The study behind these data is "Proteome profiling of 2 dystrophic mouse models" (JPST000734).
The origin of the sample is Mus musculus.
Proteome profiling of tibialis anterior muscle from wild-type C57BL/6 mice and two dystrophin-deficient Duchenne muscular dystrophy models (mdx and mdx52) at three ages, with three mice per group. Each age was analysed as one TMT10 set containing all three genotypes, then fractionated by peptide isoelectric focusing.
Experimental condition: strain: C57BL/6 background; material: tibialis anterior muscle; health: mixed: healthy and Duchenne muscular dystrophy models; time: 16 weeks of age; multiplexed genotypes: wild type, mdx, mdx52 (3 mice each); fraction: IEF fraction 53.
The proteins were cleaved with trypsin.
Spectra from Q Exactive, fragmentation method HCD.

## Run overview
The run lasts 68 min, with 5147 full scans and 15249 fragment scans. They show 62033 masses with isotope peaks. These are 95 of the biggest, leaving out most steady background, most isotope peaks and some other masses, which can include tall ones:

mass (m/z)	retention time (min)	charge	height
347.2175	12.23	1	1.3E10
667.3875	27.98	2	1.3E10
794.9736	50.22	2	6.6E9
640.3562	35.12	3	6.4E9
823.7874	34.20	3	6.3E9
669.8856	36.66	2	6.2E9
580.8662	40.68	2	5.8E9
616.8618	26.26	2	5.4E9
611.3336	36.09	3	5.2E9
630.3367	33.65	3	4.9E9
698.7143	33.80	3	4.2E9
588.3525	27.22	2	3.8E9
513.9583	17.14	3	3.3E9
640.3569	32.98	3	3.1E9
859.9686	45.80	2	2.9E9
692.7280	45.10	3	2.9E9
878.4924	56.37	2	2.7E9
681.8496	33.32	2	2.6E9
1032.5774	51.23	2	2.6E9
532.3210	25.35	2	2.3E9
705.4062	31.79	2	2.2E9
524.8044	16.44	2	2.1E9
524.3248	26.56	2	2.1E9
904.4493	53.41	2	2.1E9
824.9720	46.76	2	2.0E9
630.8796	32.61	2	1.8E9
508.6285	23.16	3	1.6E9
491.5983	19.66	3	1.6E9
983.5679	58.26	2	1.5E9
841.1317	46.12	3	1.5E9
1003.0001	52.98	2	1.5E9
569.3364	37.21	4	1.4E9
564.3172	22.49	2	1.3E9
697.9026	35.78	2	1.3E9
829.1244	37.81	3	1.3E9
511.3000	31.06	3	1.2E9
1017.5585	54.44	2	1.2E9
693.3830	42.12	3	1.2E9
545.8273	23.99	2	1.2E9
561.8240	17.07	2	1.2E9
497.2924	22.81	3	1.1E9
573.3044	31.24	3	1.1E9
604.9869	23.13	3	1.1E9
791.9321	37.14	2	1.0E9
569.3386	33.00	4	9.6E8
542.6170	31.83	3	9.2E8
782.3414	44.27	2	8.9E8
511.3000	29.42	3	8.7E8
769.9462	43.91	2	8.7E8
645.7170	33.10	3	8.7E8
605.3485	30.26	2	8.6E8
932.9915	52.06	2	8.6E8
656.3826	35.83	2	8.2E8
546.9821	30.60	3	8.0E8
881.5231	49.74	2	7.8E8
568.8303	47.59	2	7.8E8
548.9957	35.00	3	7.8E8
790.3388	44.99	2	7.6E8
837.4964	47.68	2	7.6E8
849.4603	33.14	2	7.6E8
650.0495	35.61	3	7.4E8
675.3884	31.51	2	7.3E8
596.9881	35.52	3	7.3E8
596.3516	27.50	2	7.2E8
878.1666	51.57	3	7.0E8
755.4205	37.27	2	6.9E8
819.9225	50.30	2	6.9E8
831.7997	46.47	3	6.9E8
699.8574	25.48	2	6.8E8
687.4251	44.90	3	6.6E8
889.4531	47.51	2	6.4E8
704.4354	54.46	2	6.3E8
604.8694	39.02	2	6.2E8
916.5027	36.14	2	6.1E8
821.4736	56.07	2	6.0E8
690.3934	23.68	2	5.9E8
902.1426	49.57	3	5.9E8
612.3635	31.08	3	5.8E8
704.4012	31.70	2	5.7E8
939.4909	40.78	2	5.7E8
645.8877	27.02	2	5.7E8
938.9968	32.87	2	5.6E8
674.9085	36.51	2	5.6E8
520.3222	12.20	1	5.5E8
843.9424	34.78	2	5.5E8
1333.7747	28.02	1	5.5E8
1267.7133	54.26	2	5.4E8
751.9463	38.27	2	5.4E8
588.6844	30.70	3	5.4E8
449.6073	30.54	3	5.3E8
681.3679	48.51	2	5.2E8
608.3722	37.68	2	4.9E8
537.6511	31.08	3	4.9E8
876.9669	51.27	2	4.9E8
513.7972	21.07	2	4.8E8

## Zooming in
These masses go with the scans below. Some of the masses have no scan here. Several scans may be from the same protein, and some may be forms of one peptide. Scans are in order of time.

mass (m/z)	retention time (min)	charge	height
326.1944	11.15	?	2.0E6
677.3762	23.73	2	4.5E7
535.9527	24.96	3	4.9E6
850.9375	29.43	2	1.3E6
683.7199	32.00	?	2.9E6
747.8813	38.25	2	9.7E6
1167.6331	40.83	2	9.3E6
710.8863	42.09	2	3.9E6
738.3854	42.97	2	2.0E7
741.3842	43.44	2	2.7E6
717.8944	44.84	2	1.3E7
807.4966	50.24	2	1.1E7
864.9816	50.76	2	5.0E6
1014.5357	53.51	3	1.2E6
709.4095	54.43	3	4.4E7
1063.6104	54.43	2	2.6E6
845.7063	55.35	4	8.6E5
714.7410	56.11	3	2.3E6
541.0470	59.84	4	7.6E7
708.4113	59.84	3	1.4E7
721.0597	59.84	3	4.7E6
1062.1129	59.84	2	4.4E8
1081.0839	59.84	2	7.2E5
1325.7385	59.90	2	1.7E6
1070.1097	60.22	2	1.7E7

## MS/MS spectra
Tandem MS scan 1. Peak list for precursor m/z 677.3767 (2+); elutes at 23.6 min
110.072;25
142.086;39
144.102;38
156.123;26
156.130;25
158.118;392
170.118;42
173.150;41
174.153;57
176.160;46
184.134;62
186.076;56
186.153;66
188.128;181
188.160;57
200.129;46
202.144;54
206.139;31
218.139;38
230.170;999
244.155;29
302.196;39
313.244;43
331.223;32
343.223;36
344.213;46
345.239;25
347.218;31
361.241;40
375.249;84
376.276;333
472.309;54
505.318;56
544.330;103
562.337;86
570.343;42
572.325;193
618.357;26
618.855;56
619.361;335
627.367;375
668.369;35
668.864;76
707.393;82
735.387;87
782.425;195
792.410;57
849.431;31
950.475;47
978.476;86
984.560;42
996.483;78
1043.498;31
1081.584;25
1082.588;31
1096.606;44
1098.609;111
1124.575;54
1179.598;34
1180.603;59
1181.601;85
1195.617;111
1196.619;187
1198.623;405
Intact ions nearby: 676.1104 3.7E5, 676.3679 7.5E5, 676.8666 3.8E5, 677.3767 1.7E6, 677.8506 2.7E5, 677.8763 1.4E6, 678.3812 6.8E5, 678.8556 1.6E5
Assigned peaks: 376.28: y1 +K(tmt); 505.32: y2 +E; 562.34: y3 +G; 619.36: y4 +G; 782.43: y5 +Y; 344.21: b1 +(tmt)-N; 572.33: b2 +K(succ); 735.39: b3 +Y; 792.41: b4 +G; 849.43: b5 +G; 978.48: b6 +E; 544.33: a2; 707.39: a3; 950.48: a6; 668.37: p-H2O²⁺; 668.86: p-NH3²⁺; 230.17: cleaved tag
Proposed sequence: (tmt)-NK(succ)YGGEK(tmt)
Assignment confidence: 0.90
Other candidates: none in contention
Protein: Myomesin 2 (Myom2, Q14BI5)

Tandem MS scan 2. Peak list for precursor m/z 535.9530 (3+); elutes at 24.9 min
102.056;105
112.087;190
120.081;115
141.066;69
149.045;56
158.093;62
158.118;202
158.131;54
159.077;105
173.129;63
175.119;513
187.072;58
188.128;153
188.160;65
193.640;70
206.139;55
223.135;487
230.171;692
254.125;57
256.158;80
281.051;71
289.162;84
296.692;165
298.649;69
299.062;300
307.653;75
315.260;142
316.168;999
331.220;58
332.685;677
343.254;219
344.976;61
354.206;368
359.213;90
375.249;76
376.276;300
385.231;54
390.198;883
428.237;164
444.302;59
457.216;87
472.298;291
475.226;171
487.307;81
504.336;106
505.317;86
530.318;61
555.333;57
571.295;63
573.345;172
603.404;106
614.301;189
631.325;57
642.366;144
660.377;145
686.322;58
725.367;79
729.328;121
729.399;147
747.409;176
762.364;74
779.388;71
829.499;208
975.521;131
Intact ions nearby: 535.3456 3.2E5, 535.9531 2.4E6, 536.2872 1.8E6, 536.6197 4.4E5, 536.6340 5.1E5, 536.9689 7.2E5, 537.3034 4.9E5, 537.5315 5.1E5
Assigned peaks: 175.12: y1 +R; 331.22: y2 +R; 223.14: y3²⁺ +N; 631.33: y5 +GE; 316.17: y5²⁺; 343.25: b1 +(tmt)-I; 472.30: b2 +E; 573.35: b3 +T; 660.38: b4 +S; 747.41: b5 +S; 975.52: b7 +LD; 158.09: y1-NH3; 428.24: y3-NH3; 614.30: y5-NH3; 307.65: y5-NH3²⁺; 729.33: y6-NH3; 555.33: b3-H2O; 642.37: b4-H2O; 729.40: b5-H2O; 315.26: a1; 444.30: a2; 457.22: int GENR; 102.06: E immonium; 112.09: R-NH3 immonium; 230.17: cleaved tag
Proposed sequence: (tmt)-IETSSLDGENRR
Assignment confidence: 0.99
Other candidates: none in contention
Protein: Nidogen-2 (Nid2, O88322)

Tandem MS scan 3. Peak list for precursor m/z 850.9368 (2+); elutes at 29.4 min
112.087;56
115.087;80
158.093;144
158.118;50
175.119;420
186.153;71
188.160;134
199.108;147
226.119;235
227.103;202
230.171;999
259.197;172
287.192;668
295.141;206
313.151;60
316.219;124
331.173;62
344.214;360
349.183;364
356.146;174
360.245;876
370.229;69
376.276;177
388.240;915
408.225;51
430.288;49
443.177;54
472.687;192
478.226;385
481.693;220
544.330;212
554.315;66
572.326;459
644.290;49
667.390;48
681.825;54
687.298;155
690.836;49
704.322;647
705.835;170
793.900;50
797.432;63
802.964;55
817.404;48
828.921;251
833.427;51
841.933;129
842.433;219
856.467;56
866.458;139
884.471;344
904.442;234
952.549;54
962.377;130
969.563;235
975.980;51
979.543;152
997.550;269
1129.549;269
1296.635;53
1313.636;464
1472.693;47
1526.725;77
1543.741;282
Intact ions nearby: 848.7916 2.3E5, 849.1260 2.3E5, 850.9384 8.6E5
Assigned peaks: 175.12: y1 +R; 349.18: y3 +SS; 478.23: y4 +E; 704.32: y6 +PE; 817.40: y7 +I; 904.44: y8 +S; 1129.55: y10 +PQ; 1313.64: y12 +PS; 287.19: b1 +(tmt)-G; 388.24: b2 +T; 572.33: b4 +PS; 797.43: b6 +PQ; 884.47: b7 +S; 997.55: b8 +I; 158.09: y1-NH3; 331.17: y3-H2O; 687.30: y6-NH3; 370.23: b2-H2O; 554.32: b4-H2O; 866.46: b7-H2O; 979.54: b8-H2O; 259.20: a1; 360.25: a2; 544.33: a4; 856.47: a7; 969.56: a8; 841.93: p-H2O²⁺; 842.43: p-NH3²⁺; 199.11: int TP; 226.12: int PQ; 227.10: int PE; 295.14: int SPQ-H2O; 313.15: int SPQ; 356.15: int PEE; 443.18: int PEES; 112.09: R-NH3 immonium; 230.17: cleaved tag
Proposed sequence: (tmt)-GTPSPQSIPEESSR
Assignment confidence: 0.99
Other candidates: none in contention
Protein: Kinesin-like protein KIF13A (Kif13a, Q9EQW7)

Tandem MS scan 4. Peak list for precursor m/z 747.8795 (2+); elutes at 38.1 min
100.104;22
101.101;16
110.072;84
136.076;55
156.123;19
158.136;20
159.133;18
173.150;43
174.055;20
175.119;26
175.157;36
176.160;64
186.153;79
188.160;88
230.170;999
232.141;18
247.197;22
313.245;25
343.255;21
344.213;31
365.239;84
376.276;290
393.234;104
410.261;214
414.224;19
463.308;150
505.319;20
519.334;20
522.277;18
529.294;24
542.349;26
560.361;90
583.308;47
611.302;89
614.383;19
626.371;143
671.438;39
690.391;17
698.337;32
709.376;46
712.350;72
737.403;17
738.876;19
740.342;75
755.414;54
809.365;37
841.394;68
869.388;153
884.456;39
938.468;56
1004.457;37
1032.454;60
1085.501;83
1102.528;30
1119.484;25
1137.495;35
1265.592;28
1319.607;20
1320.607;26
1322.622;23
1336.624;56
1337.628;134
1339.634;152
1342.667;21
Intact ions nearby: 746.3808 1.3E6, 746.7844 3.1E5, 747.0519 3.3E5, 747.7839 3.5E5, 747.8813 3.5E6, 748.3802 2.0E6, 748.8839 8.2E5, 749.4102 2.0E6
Assigned peaks: 376.28: y1 +K(tmt); 463.31: y2 +S; 626.37: y3 +Y; 755.41: y4 +E; 884.46: y5 +E; 1102.53: y6 +W(diox); 393.23: b1 +(tmt)-Y; 611.30: b2 +W(diox); 740.34: b3 +E; 869.39: b4 +E; 1032.45: b5 +Y; 1119.48: b6 +S; 737.40: y4-H2O; 1085.50: y6-NH3; 365.24: a1; 583.31: a2; 712.35: a3; 841.39: a4; 1004.46: a5; 738.88: p-H2O²⁺; 136.08: Y immonium; 230.17: cleaved tag
Proposed sequence: (tmt)-YW(diox)EEYSK(tmt)
Assignment confidence: 0.90
Other candidates: none in contention
Protein: Cullin-2 (Cul2, Q9D4H8)

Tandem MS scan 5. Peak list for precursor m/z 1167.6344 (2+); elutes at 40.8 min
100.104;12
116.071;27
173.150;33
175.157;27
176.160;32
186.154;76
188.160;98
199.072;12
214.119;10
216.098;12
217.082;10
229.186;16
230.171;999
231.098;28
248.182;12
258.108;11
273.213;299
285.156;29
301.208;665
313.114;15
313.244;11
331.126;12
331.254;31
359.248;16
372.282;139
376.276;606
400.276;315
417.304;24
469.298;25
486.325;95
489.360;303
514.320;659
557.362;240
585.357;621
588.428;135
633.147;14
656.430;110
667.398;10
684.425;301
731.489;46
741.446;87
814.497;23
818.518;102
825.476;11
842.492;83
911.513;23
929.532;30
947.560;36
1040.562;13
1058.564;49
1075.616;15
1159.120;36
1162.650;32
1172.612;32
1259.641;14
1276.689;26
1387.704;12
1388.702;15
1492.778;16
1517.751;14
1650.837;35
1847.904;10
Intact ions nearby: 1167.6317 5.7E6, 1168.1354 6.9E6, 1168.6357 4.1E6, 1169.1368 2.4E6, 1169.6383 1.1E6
Assigned peaks: 376.28: y1 +K(tmt); 489.36: y2 +I; 588.43: y3 +V; 731.49: y4 +E(me); 818.52: y5 +S; 947.56: y6 +E; 1075.62: y7 +Q; 1162.65: y8 +S; 1276.69: y9 +N; 1492.78: y11 +SE; 1650.84: y13 +GT; 301.21: b1 +(tmt)-A; 400.28: b2 +V; 514.32: b3 +N; 585.36: b4 +A; 684.43: b5 +V; 741.45: b6 +G; 842.49: b7 +T; 929.53: b8 +S; 1058.56: b9 +E; 1172.61: b10 +N; 1259.64: b11 +S; 1387.70: b12 +Q; 359.25: y1-NH3; 1388.70: y10-NH3; 667.40: b5-NH3; 911.51: b8-H2O; 1040.56: b9-H2O; 273.21: a1; 372.28: a2; 486.33: a3; 557.36: a4; 656.43: a5; 814.50: a7; 1159.12: p-NH3²⁺; 199.07: int SE-H2O; 214.12: int VN; 216.10: int SQ; 217.08: int SE; 231.10: int SE(me); 258.11: int QE; 285.16: int VNA; 313.11: int SEN-H2O; 331.13: int SEN; 230.17: cleaved tag
Proposed sequence: (tmt)-AVNAVGTSENSQESE(me)VIK(tmt)
Assignment confidence: 0.90
Other candidates: none in contention
Protein: Myomesin 2 (Myom2, Q14BI5)

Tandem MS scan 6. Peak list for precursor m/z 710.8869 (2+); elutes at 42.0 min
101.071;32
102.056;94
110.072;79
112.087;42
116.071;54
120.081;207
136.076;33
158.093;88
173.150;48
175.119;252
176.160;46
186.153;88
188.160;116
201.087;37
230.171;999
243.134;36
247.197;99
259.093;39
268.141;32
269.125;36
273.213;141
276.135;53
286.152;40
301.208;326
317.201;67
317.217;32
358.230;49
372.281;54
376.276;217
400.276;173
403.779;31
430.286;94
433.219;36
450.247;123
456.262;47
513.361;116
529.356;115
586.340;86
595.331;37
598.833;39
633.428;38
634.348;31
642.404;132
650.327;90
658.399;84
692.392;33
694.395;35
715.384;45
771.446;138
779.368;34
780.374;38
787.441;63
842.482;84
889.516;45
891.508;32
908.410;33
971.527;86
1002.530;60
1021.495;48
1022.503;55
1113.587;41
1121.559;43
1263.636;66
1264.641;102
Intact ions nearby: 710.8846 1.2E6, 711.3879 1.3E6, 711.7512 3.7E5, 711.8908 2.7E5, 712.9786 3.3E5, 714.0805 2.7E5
Assigned peaks: 175.12: y1 +R; 450.25: y3 +FQ; 650.33: y5 +AE; 779.37: y6 +E; 908.41: y7 +E; 1021.50: y8 +L; 301.21: b1 +(tmt)-A; 400.28: b2 +V; 513.36: b3 +L; 642.40: b4 +E; 771.45: b5 +E; 842.48: b6 +A; 971.53: b7 +E; 158.09: y1-NH3; 286.15: y2-NH3; 433.22: y3-NH3; 273.21: a1; 372.28: a2; 101.07: Q immonium; 102.06: E immonium; 112.09: R-NH3 immonium; 120.08: F immonium; 230.17: cleaved tag; 1022.50: y8 M+1
Proposed sequence: (tmt)-AVLEEAEFQR
Assignment confidence: 0.99
Other candidates: none in contention
Protein: Myomesin 2 (Myom2, Q14BI5)

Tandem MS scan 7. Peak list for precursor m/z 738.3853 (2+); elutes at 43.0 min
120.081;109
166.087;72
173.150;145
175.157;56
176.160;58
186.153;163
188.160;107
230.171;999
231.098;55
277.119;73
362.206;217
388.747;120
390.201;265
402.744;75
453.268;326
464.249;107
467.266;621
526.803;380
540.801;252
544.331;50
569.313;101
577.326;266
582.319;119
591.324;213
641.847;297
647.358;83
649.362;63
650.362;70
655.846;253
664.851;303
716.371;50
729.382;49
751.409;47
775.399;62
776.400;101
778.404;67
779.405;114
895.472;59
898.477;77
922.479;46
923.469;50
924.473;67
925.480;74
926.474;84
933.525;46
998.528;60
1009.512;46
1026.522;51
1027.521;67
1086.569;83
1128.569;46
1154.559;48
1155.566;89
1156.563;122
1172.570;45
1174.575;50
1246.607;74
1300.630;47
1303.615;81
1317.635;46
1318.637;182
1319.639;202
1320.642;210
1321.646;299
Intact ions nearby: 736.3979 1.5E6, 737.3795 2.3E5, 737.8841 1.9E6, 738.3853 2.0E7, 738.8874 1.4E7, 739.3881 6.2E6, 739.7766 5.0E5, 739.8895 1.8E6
Assigned peaks: 166.09: y1 +F; 1086.57: y7; 390.20: b1 +(tmt)-C(cam); 933.53: b4 +GK(tmt)E; 467.27: b4²⁺; 540.80: b5²⁺ +F; 591.32: b6²⁺ +T; 655.85: b7²⁺ +E; 277.12: y2-H2O; 582.32: b6-H2O²⁺; 362.21: a1; 729.38: p-H2O²⁺; 544.33: int GK(tmt)E; 120.08: F immonium; 230.17: cleaved tag
Proposed sequence: (tmt)-C(cam)GK(tmt)EFTEF
Assignment confidence: 0.50
Other candidates: none in contention
Protein: cAMP-dependent protein kinase catalytic subunit alpha (Prkaca, P05132), if the peptide is right

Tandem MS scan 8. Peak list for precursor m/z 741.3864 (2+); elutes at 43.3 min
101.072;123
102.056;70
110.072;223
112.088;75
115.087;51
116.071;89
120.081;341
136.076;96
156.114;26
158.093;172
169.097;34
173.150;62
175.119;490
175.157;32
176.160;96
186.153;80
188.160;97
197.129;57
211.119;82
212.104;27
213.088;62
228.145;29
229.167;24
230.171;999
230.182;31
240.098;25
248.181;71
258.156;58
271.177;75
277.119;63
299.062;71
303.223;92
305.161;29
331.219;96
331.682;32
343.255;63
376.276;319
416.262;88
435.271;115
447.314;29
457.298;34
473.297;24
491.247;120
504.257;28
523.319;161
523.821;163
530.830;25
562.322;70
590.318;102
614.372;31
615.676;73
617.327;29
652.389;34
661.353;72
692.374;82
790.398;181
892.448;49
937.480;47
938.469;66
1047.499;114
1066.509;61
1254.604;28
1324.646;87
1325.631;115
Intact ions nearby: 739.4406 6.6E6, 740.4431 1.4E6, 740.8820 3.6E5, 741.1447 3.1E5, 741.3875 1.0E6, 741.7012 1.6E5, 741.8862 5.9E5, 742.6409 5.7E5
Assigned peaks: 175.12: y1 +R; 416.26: y3 +QL; 692.37: y5 +FE; 892.45: y7 +AE; 331.22: b1 +(tmt)-T; 491.25: b2 +C(cam); 590.32: b3 +V; 661.35: b4 +A; 790.40: b5 +E; 1066.51: b7 +FE; 158.09: y1-NH3; 271.18: y2-NH3; 303.22: a1; 562.32: a3; 101.07: Q immonium; 102.06: E immonium; 112.09: R-NH3 immonium; 120.08: F immonium; 230.17: cleaved tag
Proposed sequence: (tmt)-TC(cam)VAEFEQLR
Assignment confidence: 0.99
Other candidates: none in contention
Protein: Telomere length regulation protein TEL2 homolog (Telo2, Q9DC40)

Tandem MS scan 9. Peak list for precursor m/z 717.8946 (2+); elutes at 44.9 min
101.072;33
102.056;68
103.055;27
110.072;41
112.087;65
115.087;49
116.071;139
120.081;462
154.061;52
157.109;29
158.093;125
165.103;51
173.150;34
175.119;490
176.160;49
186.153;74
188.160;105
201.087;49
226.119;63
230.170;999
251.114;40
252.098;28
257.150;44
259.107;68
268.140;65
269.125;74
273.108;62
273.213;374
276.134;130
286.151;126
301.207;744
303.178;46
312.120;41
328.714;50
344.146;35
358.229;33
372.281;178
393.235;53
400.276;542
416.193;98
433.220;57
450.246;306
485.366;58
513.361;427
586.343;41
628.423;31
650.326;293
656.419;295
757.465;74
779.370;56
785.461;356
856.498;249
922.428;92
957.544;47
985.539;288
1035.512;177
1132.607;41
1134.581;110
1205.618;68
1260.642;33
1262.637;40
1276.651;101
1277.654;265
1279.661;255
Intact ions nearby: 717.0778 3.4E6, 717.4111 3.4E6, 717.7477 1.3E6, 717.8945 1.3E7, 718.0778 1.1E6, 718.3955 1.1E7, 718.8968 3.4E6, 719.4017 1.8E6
Against scan 6, this peptide measures about 14.02 Da heavier. Shared peaks include scan 6's b1, b2, b3, y1, y3, y5 and y6. Moved by the same mass: that scan's b4 to 656.42, b5 to 785.46, b6 to 856.50, b7 to 985.54, y7 to 922.43.
Assigned peaks: 175.12: y1 +R; 303.18: y2 +Q; 450.25: y3 +F; 650.33: y5 +AE; 779.37: y6 +E; 922.43: y7 +E(me); 1035.51: y8 +L; 1134.58: y9 +V; 301.21: b1 +(tmt)-A; 400.28: b2 +V; 513.36: b3 +L; 656.42: b4 +E(me); 785.46: b5 +E; 856.50: b6 +A; 985.54: b7 +E; 1132.61: b8 +F; 157.11: y1-H2O; 158.09: y1-NH3; 286.15: y2-NH3; 433.22: y3-NH3; 273.21: a1; 372.28: a2; 485.37: a3; 628.42: a4; 757.47: a5; 957.54: a7; 201.09: int EA; 257.15: int LE(me); 273.11: int E(me)E; 276.13: int FQ; 344.15: int E(me)EA; 101.07: Q immonium; 102.06: E immonium; 112.09: R-NH3 immonium; 120.08: F immonium; 230.17: cleaved tag
Proposed sequence: (tmt)-AVLE(me)EAEFQR
Assignment confidence: 0.90
Other candidates: none in contention
Protein: Myomesin 2 (Myom2, Q14BI5)

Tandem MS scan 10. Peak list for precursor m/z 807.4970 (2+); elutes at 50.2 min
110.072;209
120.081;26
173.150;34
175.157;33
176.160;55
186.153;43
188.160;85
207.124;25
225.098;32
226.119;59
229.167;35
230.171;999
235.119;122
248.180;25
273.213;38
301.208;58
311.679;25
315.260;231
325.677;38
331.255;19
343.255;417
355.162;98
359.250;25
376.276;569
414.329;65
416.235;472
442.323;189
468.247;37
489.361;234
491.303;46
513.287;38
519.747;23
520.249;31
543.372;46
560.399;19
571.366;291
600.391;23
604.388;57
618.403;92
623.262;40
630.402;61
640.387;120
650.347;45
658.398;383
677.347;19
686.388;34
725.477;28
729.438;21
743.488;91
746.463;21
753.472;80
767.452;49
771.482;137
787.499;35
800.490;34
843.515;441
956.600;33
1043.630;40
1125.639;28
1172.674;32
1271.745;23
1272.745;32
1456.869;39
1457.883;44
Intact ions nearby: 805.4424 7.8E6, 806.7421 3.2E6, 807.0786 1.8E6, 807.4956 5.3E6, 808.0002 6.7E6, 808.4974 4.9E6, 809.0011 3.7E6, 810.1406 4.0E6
Assigned peaks: 376.28: y1 +K(tmt); 489.36: y2 +I; 618.40: y3 +E; 746.46: y4 +Q; 843.52: y5 +P; 956.60: y6 +L; 1043.63: y7 +S; 1172.67: y8 +E; 1271.75: y9 +V; 343.26: b1 +(tmt)-L; 442.32: b2 +V; 571.37: b3 +E; 658.40: b4 +S; 771.48: b5 +L; 1125.64: b8 +PQE; 359.25: y1-NH3; 600.39: y3-H2O; 729.44: y4-NH3; 640.39: b4-H2O; 753.47: b5-H2O; 315.26: a1; 414.33: a2; 543.37: a3; 630.40: a4; 743.49: a5; 226.12: int PQ; 355.16: int PQE; 468.25: int LPQE; 230.17: cleaved tag; 1272.75: y9 M+1
Proposed sequence: (tmt)-LVESLPQEIK(tmt)
Assignment confidence: 0.99
Other candidates: none in contention
Protein: Large ribosomal subunit protein bL12m (Mrpl12, Q9DB15)
Probable co-eluting peptide: (tmt)-ADPHLC(cam)DFLESHYLDK(tmt) (3+, m/z 806.74): 416.24: b2; 491.30: y2; 513.29: b3; 604.39: y3; 650.35: b4; 767.45: y4

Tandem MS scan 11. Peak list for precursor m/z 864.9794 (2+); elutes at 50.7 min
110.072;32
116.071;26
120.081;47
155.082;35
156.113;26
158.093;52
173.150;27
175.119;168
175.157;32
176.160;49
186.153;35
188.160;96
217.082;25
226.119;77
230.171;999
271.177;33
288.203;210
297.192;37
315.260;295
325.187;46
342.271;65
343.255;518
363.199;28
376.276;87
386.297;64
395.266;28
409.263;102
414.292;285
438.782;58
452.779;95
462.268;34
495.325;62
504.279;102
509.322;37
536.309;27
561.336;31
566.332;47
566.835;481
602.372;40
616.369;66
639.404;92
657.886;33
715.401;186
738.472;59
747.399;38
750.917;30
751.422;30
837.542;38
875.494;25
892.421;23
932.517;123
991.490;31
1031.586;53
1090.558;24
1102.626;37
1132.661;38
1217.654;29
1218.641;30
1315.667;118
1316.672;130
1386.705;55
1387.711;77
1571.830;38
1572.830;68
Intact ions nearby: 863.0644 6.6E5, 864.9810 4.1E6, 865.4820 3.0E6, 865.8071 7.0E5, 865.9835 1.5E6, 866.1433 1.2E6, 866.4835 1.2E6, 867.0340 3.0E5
Assigned peaks: 175.12: y1 +R; 288.20: y2 +I; 504.28: y4 +SE; 892.42: y7 +C(cam)VE; 991.49: y8 +V; 1090.56: y9 +V; 1315.67: y12 +PGA; 1386.71: y13 +A; 343.26: b1 +(tmt)-I; 414.29: b2 +A; 639.40: b5 +PGA; 738.47: b6 +V; 837.54: b7 +V; 158.09: y1-NH3; 271.18: y2-NH3; 315.26: a1; 386.30: a2; 226.12: int APG; 325.19: int PGAV; 230.17: cleaved tag; 1316.67: y12 M+1; 1387.71: y13 M+1
Proposed sequence: (tmt)-IAPGAVVC(cam)VESEIR
Assignment confidence: 0.99
Other candidates: none in contention
Protein: Dynactin subunit 6 (Dctn6, Q9WUB4)
Probable co-eluting peptide: (tmt)-K(tmt)TESIDVM(ox)DAVGSNIVVSTR (3+, m/z 865.81): 363.20: y3; 462.27: y4; 561.34: y5; 875.49: y8; 932.52: y9; 1031.59: y10; 1102.63: y11; 1132.66: b6; 1217.65: y12

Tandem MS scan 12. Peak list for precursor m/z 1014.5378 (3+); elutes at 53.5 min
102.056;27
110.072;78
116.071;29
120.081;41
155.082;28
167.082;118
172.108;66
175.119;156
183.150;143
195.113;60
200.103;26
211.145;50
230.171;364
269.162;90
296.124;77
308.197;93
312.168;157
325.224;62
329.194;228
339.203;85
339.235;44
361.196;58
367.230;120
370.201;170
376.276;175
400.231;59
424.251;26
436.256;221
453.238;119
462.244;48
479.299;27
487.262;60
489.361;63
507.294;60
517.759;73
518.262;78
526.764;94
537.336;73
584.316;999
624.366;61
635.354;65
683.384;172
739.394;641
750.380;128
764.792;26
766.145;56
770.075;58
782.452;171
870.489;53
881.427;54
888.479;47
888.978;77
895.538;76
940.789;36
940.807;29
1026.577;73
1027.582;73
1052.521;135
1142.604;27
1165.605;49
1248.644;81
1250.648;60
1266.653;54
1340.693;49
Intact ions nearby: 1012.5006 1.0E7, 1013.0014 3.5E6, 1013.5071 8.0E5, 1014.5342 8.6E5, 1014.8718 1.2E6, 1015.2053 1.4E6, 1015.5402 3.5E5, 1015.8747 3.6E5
Assigned peaks: 175.12: y1 +R; 329.19: y3 +PG; 400.23: y4 +A; 487.26: y5 +S; 584.32: y6 +P; 683.38: y7 +V; 782.45: y8 +V; 895.54: y9 +I; 1026.58: y10 +M; 1340.69: y13 +AQD; 888.48: y17²⁺; 367.23: b1 +(tmt)-H; 424.25: b2 +G; 537.34: b3 +L; 624.37: b4 +S; 739.39: b5 +D; 370.20: b5²⁺; 462.24: b7²⁺ +PS; 1052.52: b8 +E; 526.76: b8²⁺; 1165.61: b9 +I; 1266.65: b10 +T; 312.17: y3-NH3; 361.20: b5-H2O²⁺; 453.24: b7-H2O²⁺; 517.76: b8-H2O²⁺; 1248.64: b10-H2O; 339.24: a1; 155.08: int PG; 172.11: int QA-CO; 183.15: int PI-CO; 195.11: int PP; 200.10: int QA; 211.15: int PI; 308.20: int PPI; 339.20: int PIQ; 436.26: int PPIQ; 507.29: int PPIQA; 635.35: int PPIQAQ; 102.06: E immonium; 110.07: H immonium; 230.17: cleaved tag; 518.26: b8-H2O²⁺ M+1; 888.98: y17²⁺ M+1; 1027.58: y10 M+1
Proposed sequence: (tmt)-HGLSDPSEITPPIQAQDMIVVPSAPGR
Assignment confidence: 0.99
Other candidates: none in contention
Protein: Myomesin 2 (Myom2, Q14BI5)

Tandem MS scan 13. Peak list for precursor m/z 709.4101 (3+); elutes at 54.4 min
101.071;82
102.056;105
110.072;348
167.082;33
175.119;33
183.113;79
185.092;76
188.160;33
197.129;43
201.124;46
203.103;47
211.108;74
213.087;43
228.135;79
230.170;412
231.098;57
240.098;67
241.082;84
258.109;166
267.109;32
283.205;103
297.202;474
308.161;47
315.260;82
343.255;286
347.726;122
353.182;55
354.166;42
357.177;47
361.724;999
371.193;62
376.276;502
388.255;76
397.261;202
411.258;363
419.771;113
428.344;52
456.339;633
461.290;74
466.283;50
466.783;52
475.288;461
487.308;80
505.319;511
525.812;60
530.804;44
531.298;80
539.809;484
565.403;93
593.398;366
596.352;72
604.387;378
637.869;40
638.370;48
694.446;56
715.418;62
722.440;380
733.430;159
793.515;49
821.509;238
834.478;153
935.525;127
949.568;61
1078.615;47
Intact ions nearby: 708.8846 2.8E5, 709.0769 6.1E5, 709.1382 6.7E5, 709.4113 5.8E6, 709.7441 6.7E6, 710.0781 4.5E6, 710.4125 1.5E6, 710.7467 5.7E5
Assigned peaks: 376.28: y1 +K(tmt); 505.32: y2 +E; 604.39: y3 +V; 733.43: y4 +E; 834.48: y5 +T; 935.53: y6 +T; 343.26: b1 +(tmt)-L; 456.34: b2 +L; 593.40: b3 +H; 297.20: b3²⁺; 722.44: b4 +E; 361.72: b4²⁺; 821.51: b5 +V; 411.26: b5²⁺; 949.57: b6 +Q; 475.29: b6²⁺; 1078.62: b7 +E; 539.81: b7²⁺; 596.35: b8²⁺ +L; 487.31: y2-H2O; 715.42: y4-H2O; 466.28: b6-H2O²⁺; 530.80: b7-H2O²⁺; 531.30: b7-NH3²⁺; 637.87: b9-H2O²⁺; 315.26: a1; 428.34: a2; 565.40: a3; 694.45: a4; 793.52: a5; 185.09: int TT-H2O; 203.10: int TT; 213.09: int TE-H2O; 228.14: int VQ; 231.10: int TE; 240.10: int QE-H2O; 258.11: int QE; 267.11: int HE; 353.18: int QEL-H2O; 357.18: int EVQ; 371.19: int QEL; 101.07: Q immonium; 102.06: E immonium; 110.07: H immonium; 230.17: cleaved tag; 466.78: b6-H2O²⁺ M+1; 638.37: b9-H2O²⁺ M+1
Proposed sequence: (tmt)-LLHEVQELTTEVEK(tmt)
Assignment confidence: 0.99
Other candidates: none in contention
Protein: Dynactin subunit 2 (Dctn2, Q99KJ8)

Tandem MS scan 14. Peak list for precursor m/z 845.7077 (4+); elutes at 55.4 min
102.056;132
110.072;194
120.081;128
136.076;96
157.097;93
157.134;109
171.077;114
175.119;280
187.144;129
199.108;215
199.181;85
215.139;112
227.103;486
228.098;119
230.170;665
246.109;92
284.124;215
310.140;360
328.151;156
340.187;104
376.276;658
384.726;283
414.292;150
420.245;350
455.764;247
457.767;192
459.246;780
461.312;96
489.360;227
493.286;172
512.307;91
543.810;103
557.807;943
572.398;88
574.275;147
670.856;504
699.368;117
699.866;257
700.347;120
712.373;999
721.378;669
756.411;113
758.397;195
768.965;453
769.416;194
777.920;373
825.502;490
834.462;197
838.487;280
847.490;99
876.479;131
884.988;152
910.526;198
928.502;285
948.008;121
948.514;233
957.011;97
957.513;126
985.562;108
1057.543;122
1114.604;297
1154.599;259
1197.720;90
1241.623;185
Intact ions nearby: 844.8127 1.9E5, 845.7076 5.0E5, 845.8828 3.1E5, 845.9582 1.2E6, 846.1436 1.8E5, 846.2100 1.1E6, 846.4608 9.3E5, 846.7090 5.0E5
Assigned peaks: 175.12: y1 +R; 459.25: y3 +HF; 574.28: y4 +D; 758.40: y6 +AI; 928.50: y8 +GL; 1057.54: y9 +E; 1154.60: y10 +P; 1241.62: y11 +S; 457.77: b7²⁺; 985.56: b8 +A; 493.29: b8²⁺; 1114.60: b9 +E; 557.81: b9²⁺; 670.86: b11²⁺ +PE; 721.38: b12²⁺ +T; 777.92: b13²⁺ +I; 834.46: b14²⁺ +I; 884.99: b15²⁺ +T; 957.01: b17²⁺ +SG; 712.37: b12-H2O²⁺; 876.48: b15-NH3²⁺; 948.01: b17-H2O²⁺; 187.14: int TI-CO; 199.11: int EP-CO; 215.14: int TI; 227.10: int EP; 228.10: int TSG-H2O; 246.11: int TSG; 284.12: int PEG; 310.14: int PET-H2O; 328.15: int PET; 102.06: E immonium; 110.07: H immonium; 120.08: F immonium; 230.17: cleaved tag; 948.51: b17-H2O²⁺ M+1; 957.51: b17²⁺ M+1
Proposed sequence: (tmt)-RASLEAGAEPETIITSGLISPEGLAIDHFR
Assignment confidence: 0.99
Other candidates: none in contention
Protein: Nidogen-2 (Nid2, O88322)

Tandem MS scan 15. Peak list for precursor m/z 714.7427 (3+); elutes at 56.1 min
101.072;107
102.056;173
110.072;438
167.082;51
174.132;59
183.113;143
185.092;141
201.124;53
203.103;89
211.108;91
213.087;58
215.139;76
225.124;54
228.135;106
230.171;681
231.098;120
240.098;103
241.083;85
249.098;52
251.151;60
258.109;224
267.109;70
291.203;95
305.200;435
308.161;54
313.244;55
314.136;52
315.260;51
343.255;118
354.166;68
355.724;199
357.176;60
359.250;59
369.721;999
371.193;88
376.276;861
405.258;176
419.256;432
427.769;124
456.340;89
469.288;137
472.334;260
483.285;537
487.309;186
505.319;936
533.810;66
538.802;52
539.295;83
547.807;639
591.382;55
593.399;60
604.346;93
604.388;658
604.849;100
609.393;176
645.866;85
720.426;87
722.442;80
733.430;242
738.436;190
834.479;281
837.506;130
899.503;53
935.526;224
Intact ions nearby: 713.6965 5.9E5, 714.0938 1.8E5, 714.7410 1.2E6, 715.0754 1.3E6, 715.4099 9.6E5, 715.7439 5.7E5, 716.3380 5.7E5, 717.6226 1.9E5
Against scan 13, the neutral mass is about 16.00 Da heavier. The peaks in common include that scan's b1, b2, y1, y2, y3, y4, y5 and y6. Moved by the same mass, divided by the ion's charge: that scan's b3 to 609.39, b3²⁺ to 305.20, b4 to 738.44, b4²⁺ to 369.72, b5 to 837.51.
Assigned peaks: 376.28: y1 +K(tmt); 505.32: y2 +E; 604.39: y3 +V; 733.43: y4 +E; 834.48: y5 +T; 935.53: y6 +T; 343.26: b1 +(tmt)-L; 456.34: b2 +L; 609.39: b3 +H(ox); 305.20: b3²⁺; 738.44: b4 +E; 369.72: b4²⁺; 837.51: b5 +V; 419.26: b5²⁺; 483.29: b6²⁺ +Q; 547.81: b7²⁺ +E; 604.35: b8²⁺ +L; 359.25: y1-NH3; 487.31: y2-H2O; 591.38: b3-H2O; 720.43: b4-H2O; 538.80: b7-H2O²⁺; 539.30: b7-NH3²⁺; 645.87: b9-H2O²⁺; 315.26: a1; 185.09: int TT-H2O; 203.10: int TT; 213.09: int TE-H2O; 215.14: int LT; 228.14: int VQ; 231.10: int TE; 240.10: int QE-H2O; 258.11: int QE; 357.18: int EVQ; 371.19: int QEL; 101.07: Q immonium; 102.06: E immonium; 110.07: H immonium; 230.17: cleaved tag; 604.85: b8²⁺ M+1
Proposed sequence: (tmt)-LLH(ox)EVQELTTEVEK(tmt)
Assignment confidence: 0.65
Other candidates: none in contention
Protein: Dynactin subunit 2 (Dctn2, Q99KJ8), if the peptide is right

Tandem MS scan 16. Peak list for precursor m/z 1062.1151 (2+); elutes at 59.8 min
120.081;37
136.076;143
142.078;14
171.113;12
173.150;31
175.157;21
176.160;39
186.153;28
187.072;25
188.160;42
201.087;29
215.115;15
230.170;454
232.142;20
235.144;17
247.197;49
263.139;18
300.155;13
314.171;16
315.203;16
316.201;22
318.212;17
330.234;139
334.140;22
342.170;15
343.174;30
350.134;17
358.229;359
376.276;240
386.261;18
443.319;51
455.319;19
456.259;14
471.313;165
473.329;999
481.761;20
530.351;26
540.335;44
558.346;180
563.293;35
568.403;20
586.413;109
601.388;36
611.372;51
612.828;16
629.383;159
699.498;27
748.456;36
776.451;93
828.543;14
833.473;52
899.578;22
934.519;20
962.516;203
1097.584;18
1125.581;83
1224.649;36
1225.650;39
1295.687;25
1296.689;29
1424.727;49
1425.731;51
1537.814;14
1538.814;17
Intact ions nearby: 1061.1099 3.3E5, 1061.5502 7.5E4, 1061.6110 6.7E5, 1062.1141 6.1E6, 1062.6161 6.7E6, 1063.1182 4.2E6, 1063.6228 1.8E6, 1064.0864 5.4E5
Assigned peaks: 376.28: y1 +K(tmt); 473.33: y2 +P; 586.41: y3 +L; 699.50: y4 +I; 828.54: y5 +E; 899.58: y6 +A; 358.23: b1 +(tmt)-Q; 471.31: b2 +L; 558.35: b3 +S; 629.38: b4 +A; 776.45: b5 +F; 833.47: b6 +G; 962.52: b7 +E; 1125.58: b8 +Y; 1224.65: b9 +V; 1295.69: b10 +A; 1424.73: b11 +E; 1537.81: b12 +I; 455.32: y2-H2O; 568.40: y3-H2O; 540.34: b3-H2O; 611.37: b4-H2O; 330.23: a1; 443.32: a2; 530.35: a3; 601.39: a4; 748.46: a5; 934.52: a7; 1097.58: a8; 171.11: int VA; 187.07: int GE; 201.09: int AE; 235.14: int YV-CO; 263.14: int YV; 300.16: int VAE; 314.17: int AEI; 334.14: int FGE; 350.13: int GEY; 120.08: F immonium; 136.08: Y immonium; 230.17: cleaved tag; 1225.65: b9 M+1; 1296.69: b10 M+1; 1425.73: b11 M+1; 1538.81: b12 M+1
Proposed sequence: (tmt)-QLSAFGEYVAEILPK(tmt)
Assignment confidence: 0.99
Other candidates: none in contention
Protein: NADH dehydrogenase [ubiquinone] iron-sulfur protein 3, mitochondrial (Ndufs3, Q9DCT2)

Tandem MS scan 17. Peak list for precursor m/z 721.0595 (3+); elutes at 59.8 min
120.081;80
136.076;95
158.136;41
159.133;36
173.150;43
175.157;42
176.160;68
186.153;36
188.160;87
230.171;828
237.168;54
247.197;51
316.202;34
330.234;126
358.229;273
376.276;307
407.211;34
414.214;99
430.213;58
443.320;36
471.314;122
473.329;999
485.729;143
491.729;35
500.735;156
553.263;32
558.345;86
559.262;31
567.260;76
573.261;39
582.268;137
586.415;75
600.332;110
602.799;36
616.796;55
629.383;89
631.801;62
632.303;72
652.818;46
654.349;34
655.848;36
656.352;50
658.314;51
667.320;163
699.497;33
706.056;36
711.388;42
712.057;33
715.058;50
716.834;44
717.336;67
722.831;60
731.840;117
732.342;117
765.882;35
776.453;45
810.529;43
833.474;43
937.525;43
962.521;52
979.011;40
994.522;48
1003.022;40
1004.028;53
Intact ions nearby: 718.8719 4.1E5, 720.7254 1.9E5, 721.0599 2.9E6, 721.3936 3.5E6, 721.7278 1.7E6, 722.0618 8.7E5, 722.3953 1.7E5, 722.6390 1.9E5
Against scan 16, this peptide measures about 37.94 Da heavier. Recurring here: that scan's b4, b5, b6, b7, y1, y2, y3 and y4. Shifted by that mass: that scan's y6 to 937.53.
Assigned peaks: 376.28: y1 +K(tmt); 473.33: y2 +P; 237.17: y2²⁺; 586.42: y3 +L; 699.50: y4 +I; 937.53: y6 +AE(ca); 600.33: y8²⁺ +YV; 358.23: b1 +(tmt)-Q; 471.31: b2 +L; 558.35: b3 +S; 629.38: b4 +A; 776.45: b5 +F; 833.47: b6 +G; 962.52: b7 +E; 655.85: y9-H2O²⁺; 330.23: a1; 443.32: a2; 715.06: p-H2O³⁺; 120.08: F immonium; 136.08: Y immonium; 230.17: cleaved tag; 656.35: y9-H2O²⁺ M+1
Proposed sequence: (tmt)-QLSAFGEYVAEILPK(tmt) plus a calcium ion in place of two protons (+37.947 Da), site not determined
Assignment confidence: 0.90
Other candidates: none in contention
Protein: NADH dehydrogenase [ubiquinone] iron-sulfur protein 3, mitochondrial (Ndufs3, Q9DCT2)

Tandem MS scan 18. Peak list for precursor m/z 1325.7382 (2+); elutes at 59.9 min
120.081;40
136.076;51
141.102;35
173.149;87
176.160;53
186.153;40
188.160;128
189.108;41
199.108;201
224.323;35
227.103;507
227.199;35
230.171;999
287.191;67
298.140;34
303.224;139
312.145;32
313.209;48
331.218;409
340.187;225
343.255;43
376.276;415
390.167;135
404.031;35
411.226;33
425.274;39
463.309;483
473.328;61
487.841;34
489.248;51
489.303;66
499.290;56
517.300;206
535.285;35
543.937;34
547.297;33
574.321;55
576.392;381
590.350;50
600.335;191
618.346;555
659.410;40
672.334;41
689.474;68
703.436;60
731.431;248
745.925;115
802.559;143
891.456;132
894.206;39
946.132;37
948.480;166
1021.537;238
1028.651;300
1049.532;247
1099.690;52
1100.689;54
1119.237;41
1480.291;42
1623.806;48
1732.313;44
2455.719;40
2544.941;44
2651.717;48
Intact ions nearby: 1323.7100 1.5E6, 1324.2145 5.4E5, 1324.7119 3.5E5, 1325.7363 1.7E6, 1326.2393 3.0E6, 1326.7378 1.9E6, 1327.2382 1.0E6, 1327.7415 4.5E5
Assigned peaks: 376.28: y1 +K(tmt); 463.31: y2 +S; 576.39: y3 +L; 689.47: y4 +I; 802.56: y5 +I; 1028.65: y7 +PE; 1099.69: y8 +A; 331.22: b1 +(tmt)-T; 517.30: b2 +W; 618.35: b3 +T; 731.43: b4 +L; 891.46: b5 +C(cam); 948.48: b6 +G; 1049.53: b7 +T; 499.29: b2-H2O; 600.34: b3-H2O; 303.22: a1; 489.30: a2; 590.35: a3; 703.44: a4; 1021.54: a7; 199.11: int TP; 227.10: int PE; 298.14: int APE; 340.19: int PEI; 390.17: int PEY; 411.23: int LAPE; 136.08: Y immonium; 230.17: cleaved tag; 1100.69: y8 M+1
Proposed sequence: (tmt)-TWTLC(cam)GTPEYLAPEIILSK(tmt)
Assignment confidence: 0.99
Other candidates: none in contention
Protein: cAMP-dependent protein kinase catalytic subunit alpha (Prkaca, P05132) (or a close relative)

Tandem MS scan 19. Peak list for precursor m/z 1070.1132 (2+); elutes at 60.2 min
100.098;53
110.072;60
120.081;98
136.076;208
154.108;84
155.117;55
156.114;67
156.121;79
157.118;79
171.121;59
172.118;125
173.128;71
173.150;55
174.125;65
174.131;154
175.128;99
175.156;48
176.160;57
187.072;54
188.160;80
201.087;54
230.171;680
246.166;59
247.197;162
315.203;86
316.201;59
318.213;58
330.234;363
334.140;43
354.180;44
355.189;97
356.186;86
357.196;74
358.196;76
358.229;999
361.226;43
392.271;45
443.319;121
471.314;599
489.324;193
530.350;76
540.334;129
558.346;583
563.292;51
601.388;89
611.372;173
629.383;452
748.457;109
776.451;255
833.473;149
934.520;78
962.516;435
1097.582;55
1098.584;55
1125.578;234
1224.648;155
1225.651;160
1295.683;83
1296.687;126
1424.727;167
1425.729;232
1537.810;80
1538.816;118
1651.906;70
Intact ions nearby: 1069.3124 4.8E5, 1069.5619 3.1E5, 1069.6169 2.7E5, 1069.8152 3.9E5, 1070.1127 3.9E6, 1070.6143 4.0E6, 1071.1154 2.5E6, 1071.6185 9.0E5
Relative to scan 16, the neutral mass is about 16.00 Da heavier. Shared peaks include scan 16's b5, b6, b7, b8, b9, b10, b11 and b12. Moved by the same mass: that scan's y2 to 489.32.
Assigned peaks: 489.32: y2 +P(ox)K(tmt); 358.23: b1 +(tmt)-Q; 471.31: b2 +L; 558.35: b3 +S; 629.38: b4 +A; 776.45: b5 +F; 833.47: b6 +G; 962.52: b7 +E; 1125.58: b8 +Y; 1224.65: b9 +V; 1295.68: b10 +A; 1424.73: b11 +E; 1537.81: b12 +I; 540.33: b3-H2O; 611.37: b4-H2O; 330.23: a1; 443.32: a2; 530.35: a3; 601.39: a4; 748.46: a5; 934.52: a7; 1097.58: a8; 187.07: int GE; 201.09: int AE; 334.14: int FGE; 120.08: F immonium; 136.08: Y immonium; 230.17: cleaved tag; 1098.58: a8 M+1; 1225.65: b9 M+1; 1296.69: b10 M+1; 1425.73: b11 M+1; 1538.82: b12 M+1
Proposed sequence: (tmt)-QLSAFGEYVAEILP(ox)K(tmt)
Assignment confidence: 0.90
Other candidates: none in contention
Protein: NADH dehydrogenase [ubiquinone] iron-sulfur protein 3, mitochondrial (Ndufs3, Q9DCT2)

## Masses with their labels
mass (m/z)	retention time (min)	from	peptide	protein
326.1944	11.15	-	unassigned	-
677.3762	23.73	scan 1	(tmt)-NK(succ)YGGEK(tmt)	Myom2
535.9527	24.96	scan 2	(tmt)-IETSSLDGENRR	Nid2
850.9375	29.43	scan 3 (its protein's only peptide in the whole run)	(tmt)-GTPSPQSIPEESSR	Kif13a (rests on one peptide)
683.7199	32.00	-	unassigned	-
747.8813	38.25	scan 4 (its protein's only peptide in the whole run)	(tmt)-YW(diox)EEYSK(tmt)	Cul2 (rests on one peptide)
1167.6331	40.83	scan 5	(tmt)-AVNAVGTSENSQESE(me)VIK(tmt)	Myom2
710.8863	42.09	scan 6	(tmt)-AVLEEAEFQR	Myom2
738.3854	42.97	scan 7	(tmt)-C(cam)GK(tmt)EFTEF (only a guess)	Prkaca, if the peptide is right
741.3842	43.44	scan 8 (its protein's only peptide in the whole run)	(tmt)-TC(cam)VAEFEQLR	Telo2 (rests on one peptide)
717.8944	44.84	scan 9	(tmt)-AVLE(me)EAEFQR	Myom2
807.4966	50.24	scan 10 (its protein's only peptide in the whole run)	(tmt)-LVESLPQEIK(tmt)	Mrpl12 (rests on one peptide)
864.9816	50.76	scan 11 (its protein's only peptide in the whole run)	(tmt)-IAPGAVVC(cam)VESEIR	Dctn6 (rests on one peptide)
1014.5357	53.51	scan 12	(tmt)-HGLSDPSEITPPIQAQDMIVVPSAPGR	Myom2
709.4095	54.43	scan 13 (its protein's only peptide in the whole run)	(tmt)-LLHEVQELTTEVEK(tmt)	Dctn2 (rests on one peptide)
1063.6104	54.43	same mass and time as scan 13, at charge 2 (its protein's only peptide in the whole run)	(tmt)-LLHEVQELTTEVEK(tmt)	Dctn2 (rests on one peptide)
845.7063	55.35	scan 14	(tmt)-RASLEAGAEPETIITSGLISPEGLAIDHFR	Nid2
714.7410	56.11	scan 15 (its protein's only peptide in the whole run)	(tmt)-LLH(ox)EVQELTTEVEK(tmt) (uncertain)	Dctn2, if the peptide is right (rests on one peptide)
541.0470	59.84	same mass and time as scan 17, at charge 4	(tmt)-QLSAFGEYVAEILPK(tmt) with a calcium ion in place of two protons (+37.947 Da); the site is not settled	Ndufs3
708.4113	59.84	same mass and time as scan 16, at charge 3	(tmt)-QLSAFGEYVAEILPK(tmt)	Ndufs3
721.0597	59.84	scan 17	(tmt)-QLSAFGEYVAEILPK(tmt) with a calcium ion in place of two protons (+37.947 Da) (unlocalised)	Ndufs3
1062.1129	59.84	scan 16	(tmt)-QLSAFGEYVAEILPK(tmt)	Ndufs3
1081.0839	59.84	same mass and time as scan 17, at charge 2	(tmt)-QLSAFGEYVAEILPK(tmt) + a calcium ion in place of two protons (+37.947 Da) (site open)	Ndufs3
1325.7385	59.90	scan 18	(tmt)-TWTLC(cam)GTPEYLAPEIILSK(tmt)	Prkaca (or a close relative)
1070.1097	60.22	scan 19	(tmt)-QLSAFGEYVAEILP(ox)K(tmt)	Ndufs3

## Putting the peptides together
- Scans 1, 5, 6, 9 and 12: 4 peptides of Myomesin 2 (Myom2, Q14BI5). These scans cover residues 591-617, 686-703, 1112-1121 and 1422-1428 of its 1463 residues.
- Scans 2 and 14: 2 peptides of Nidogen-2 (Nid2, O88322). These scans cover residues 1196-1225 and 1283-1294 of its 1403 residues.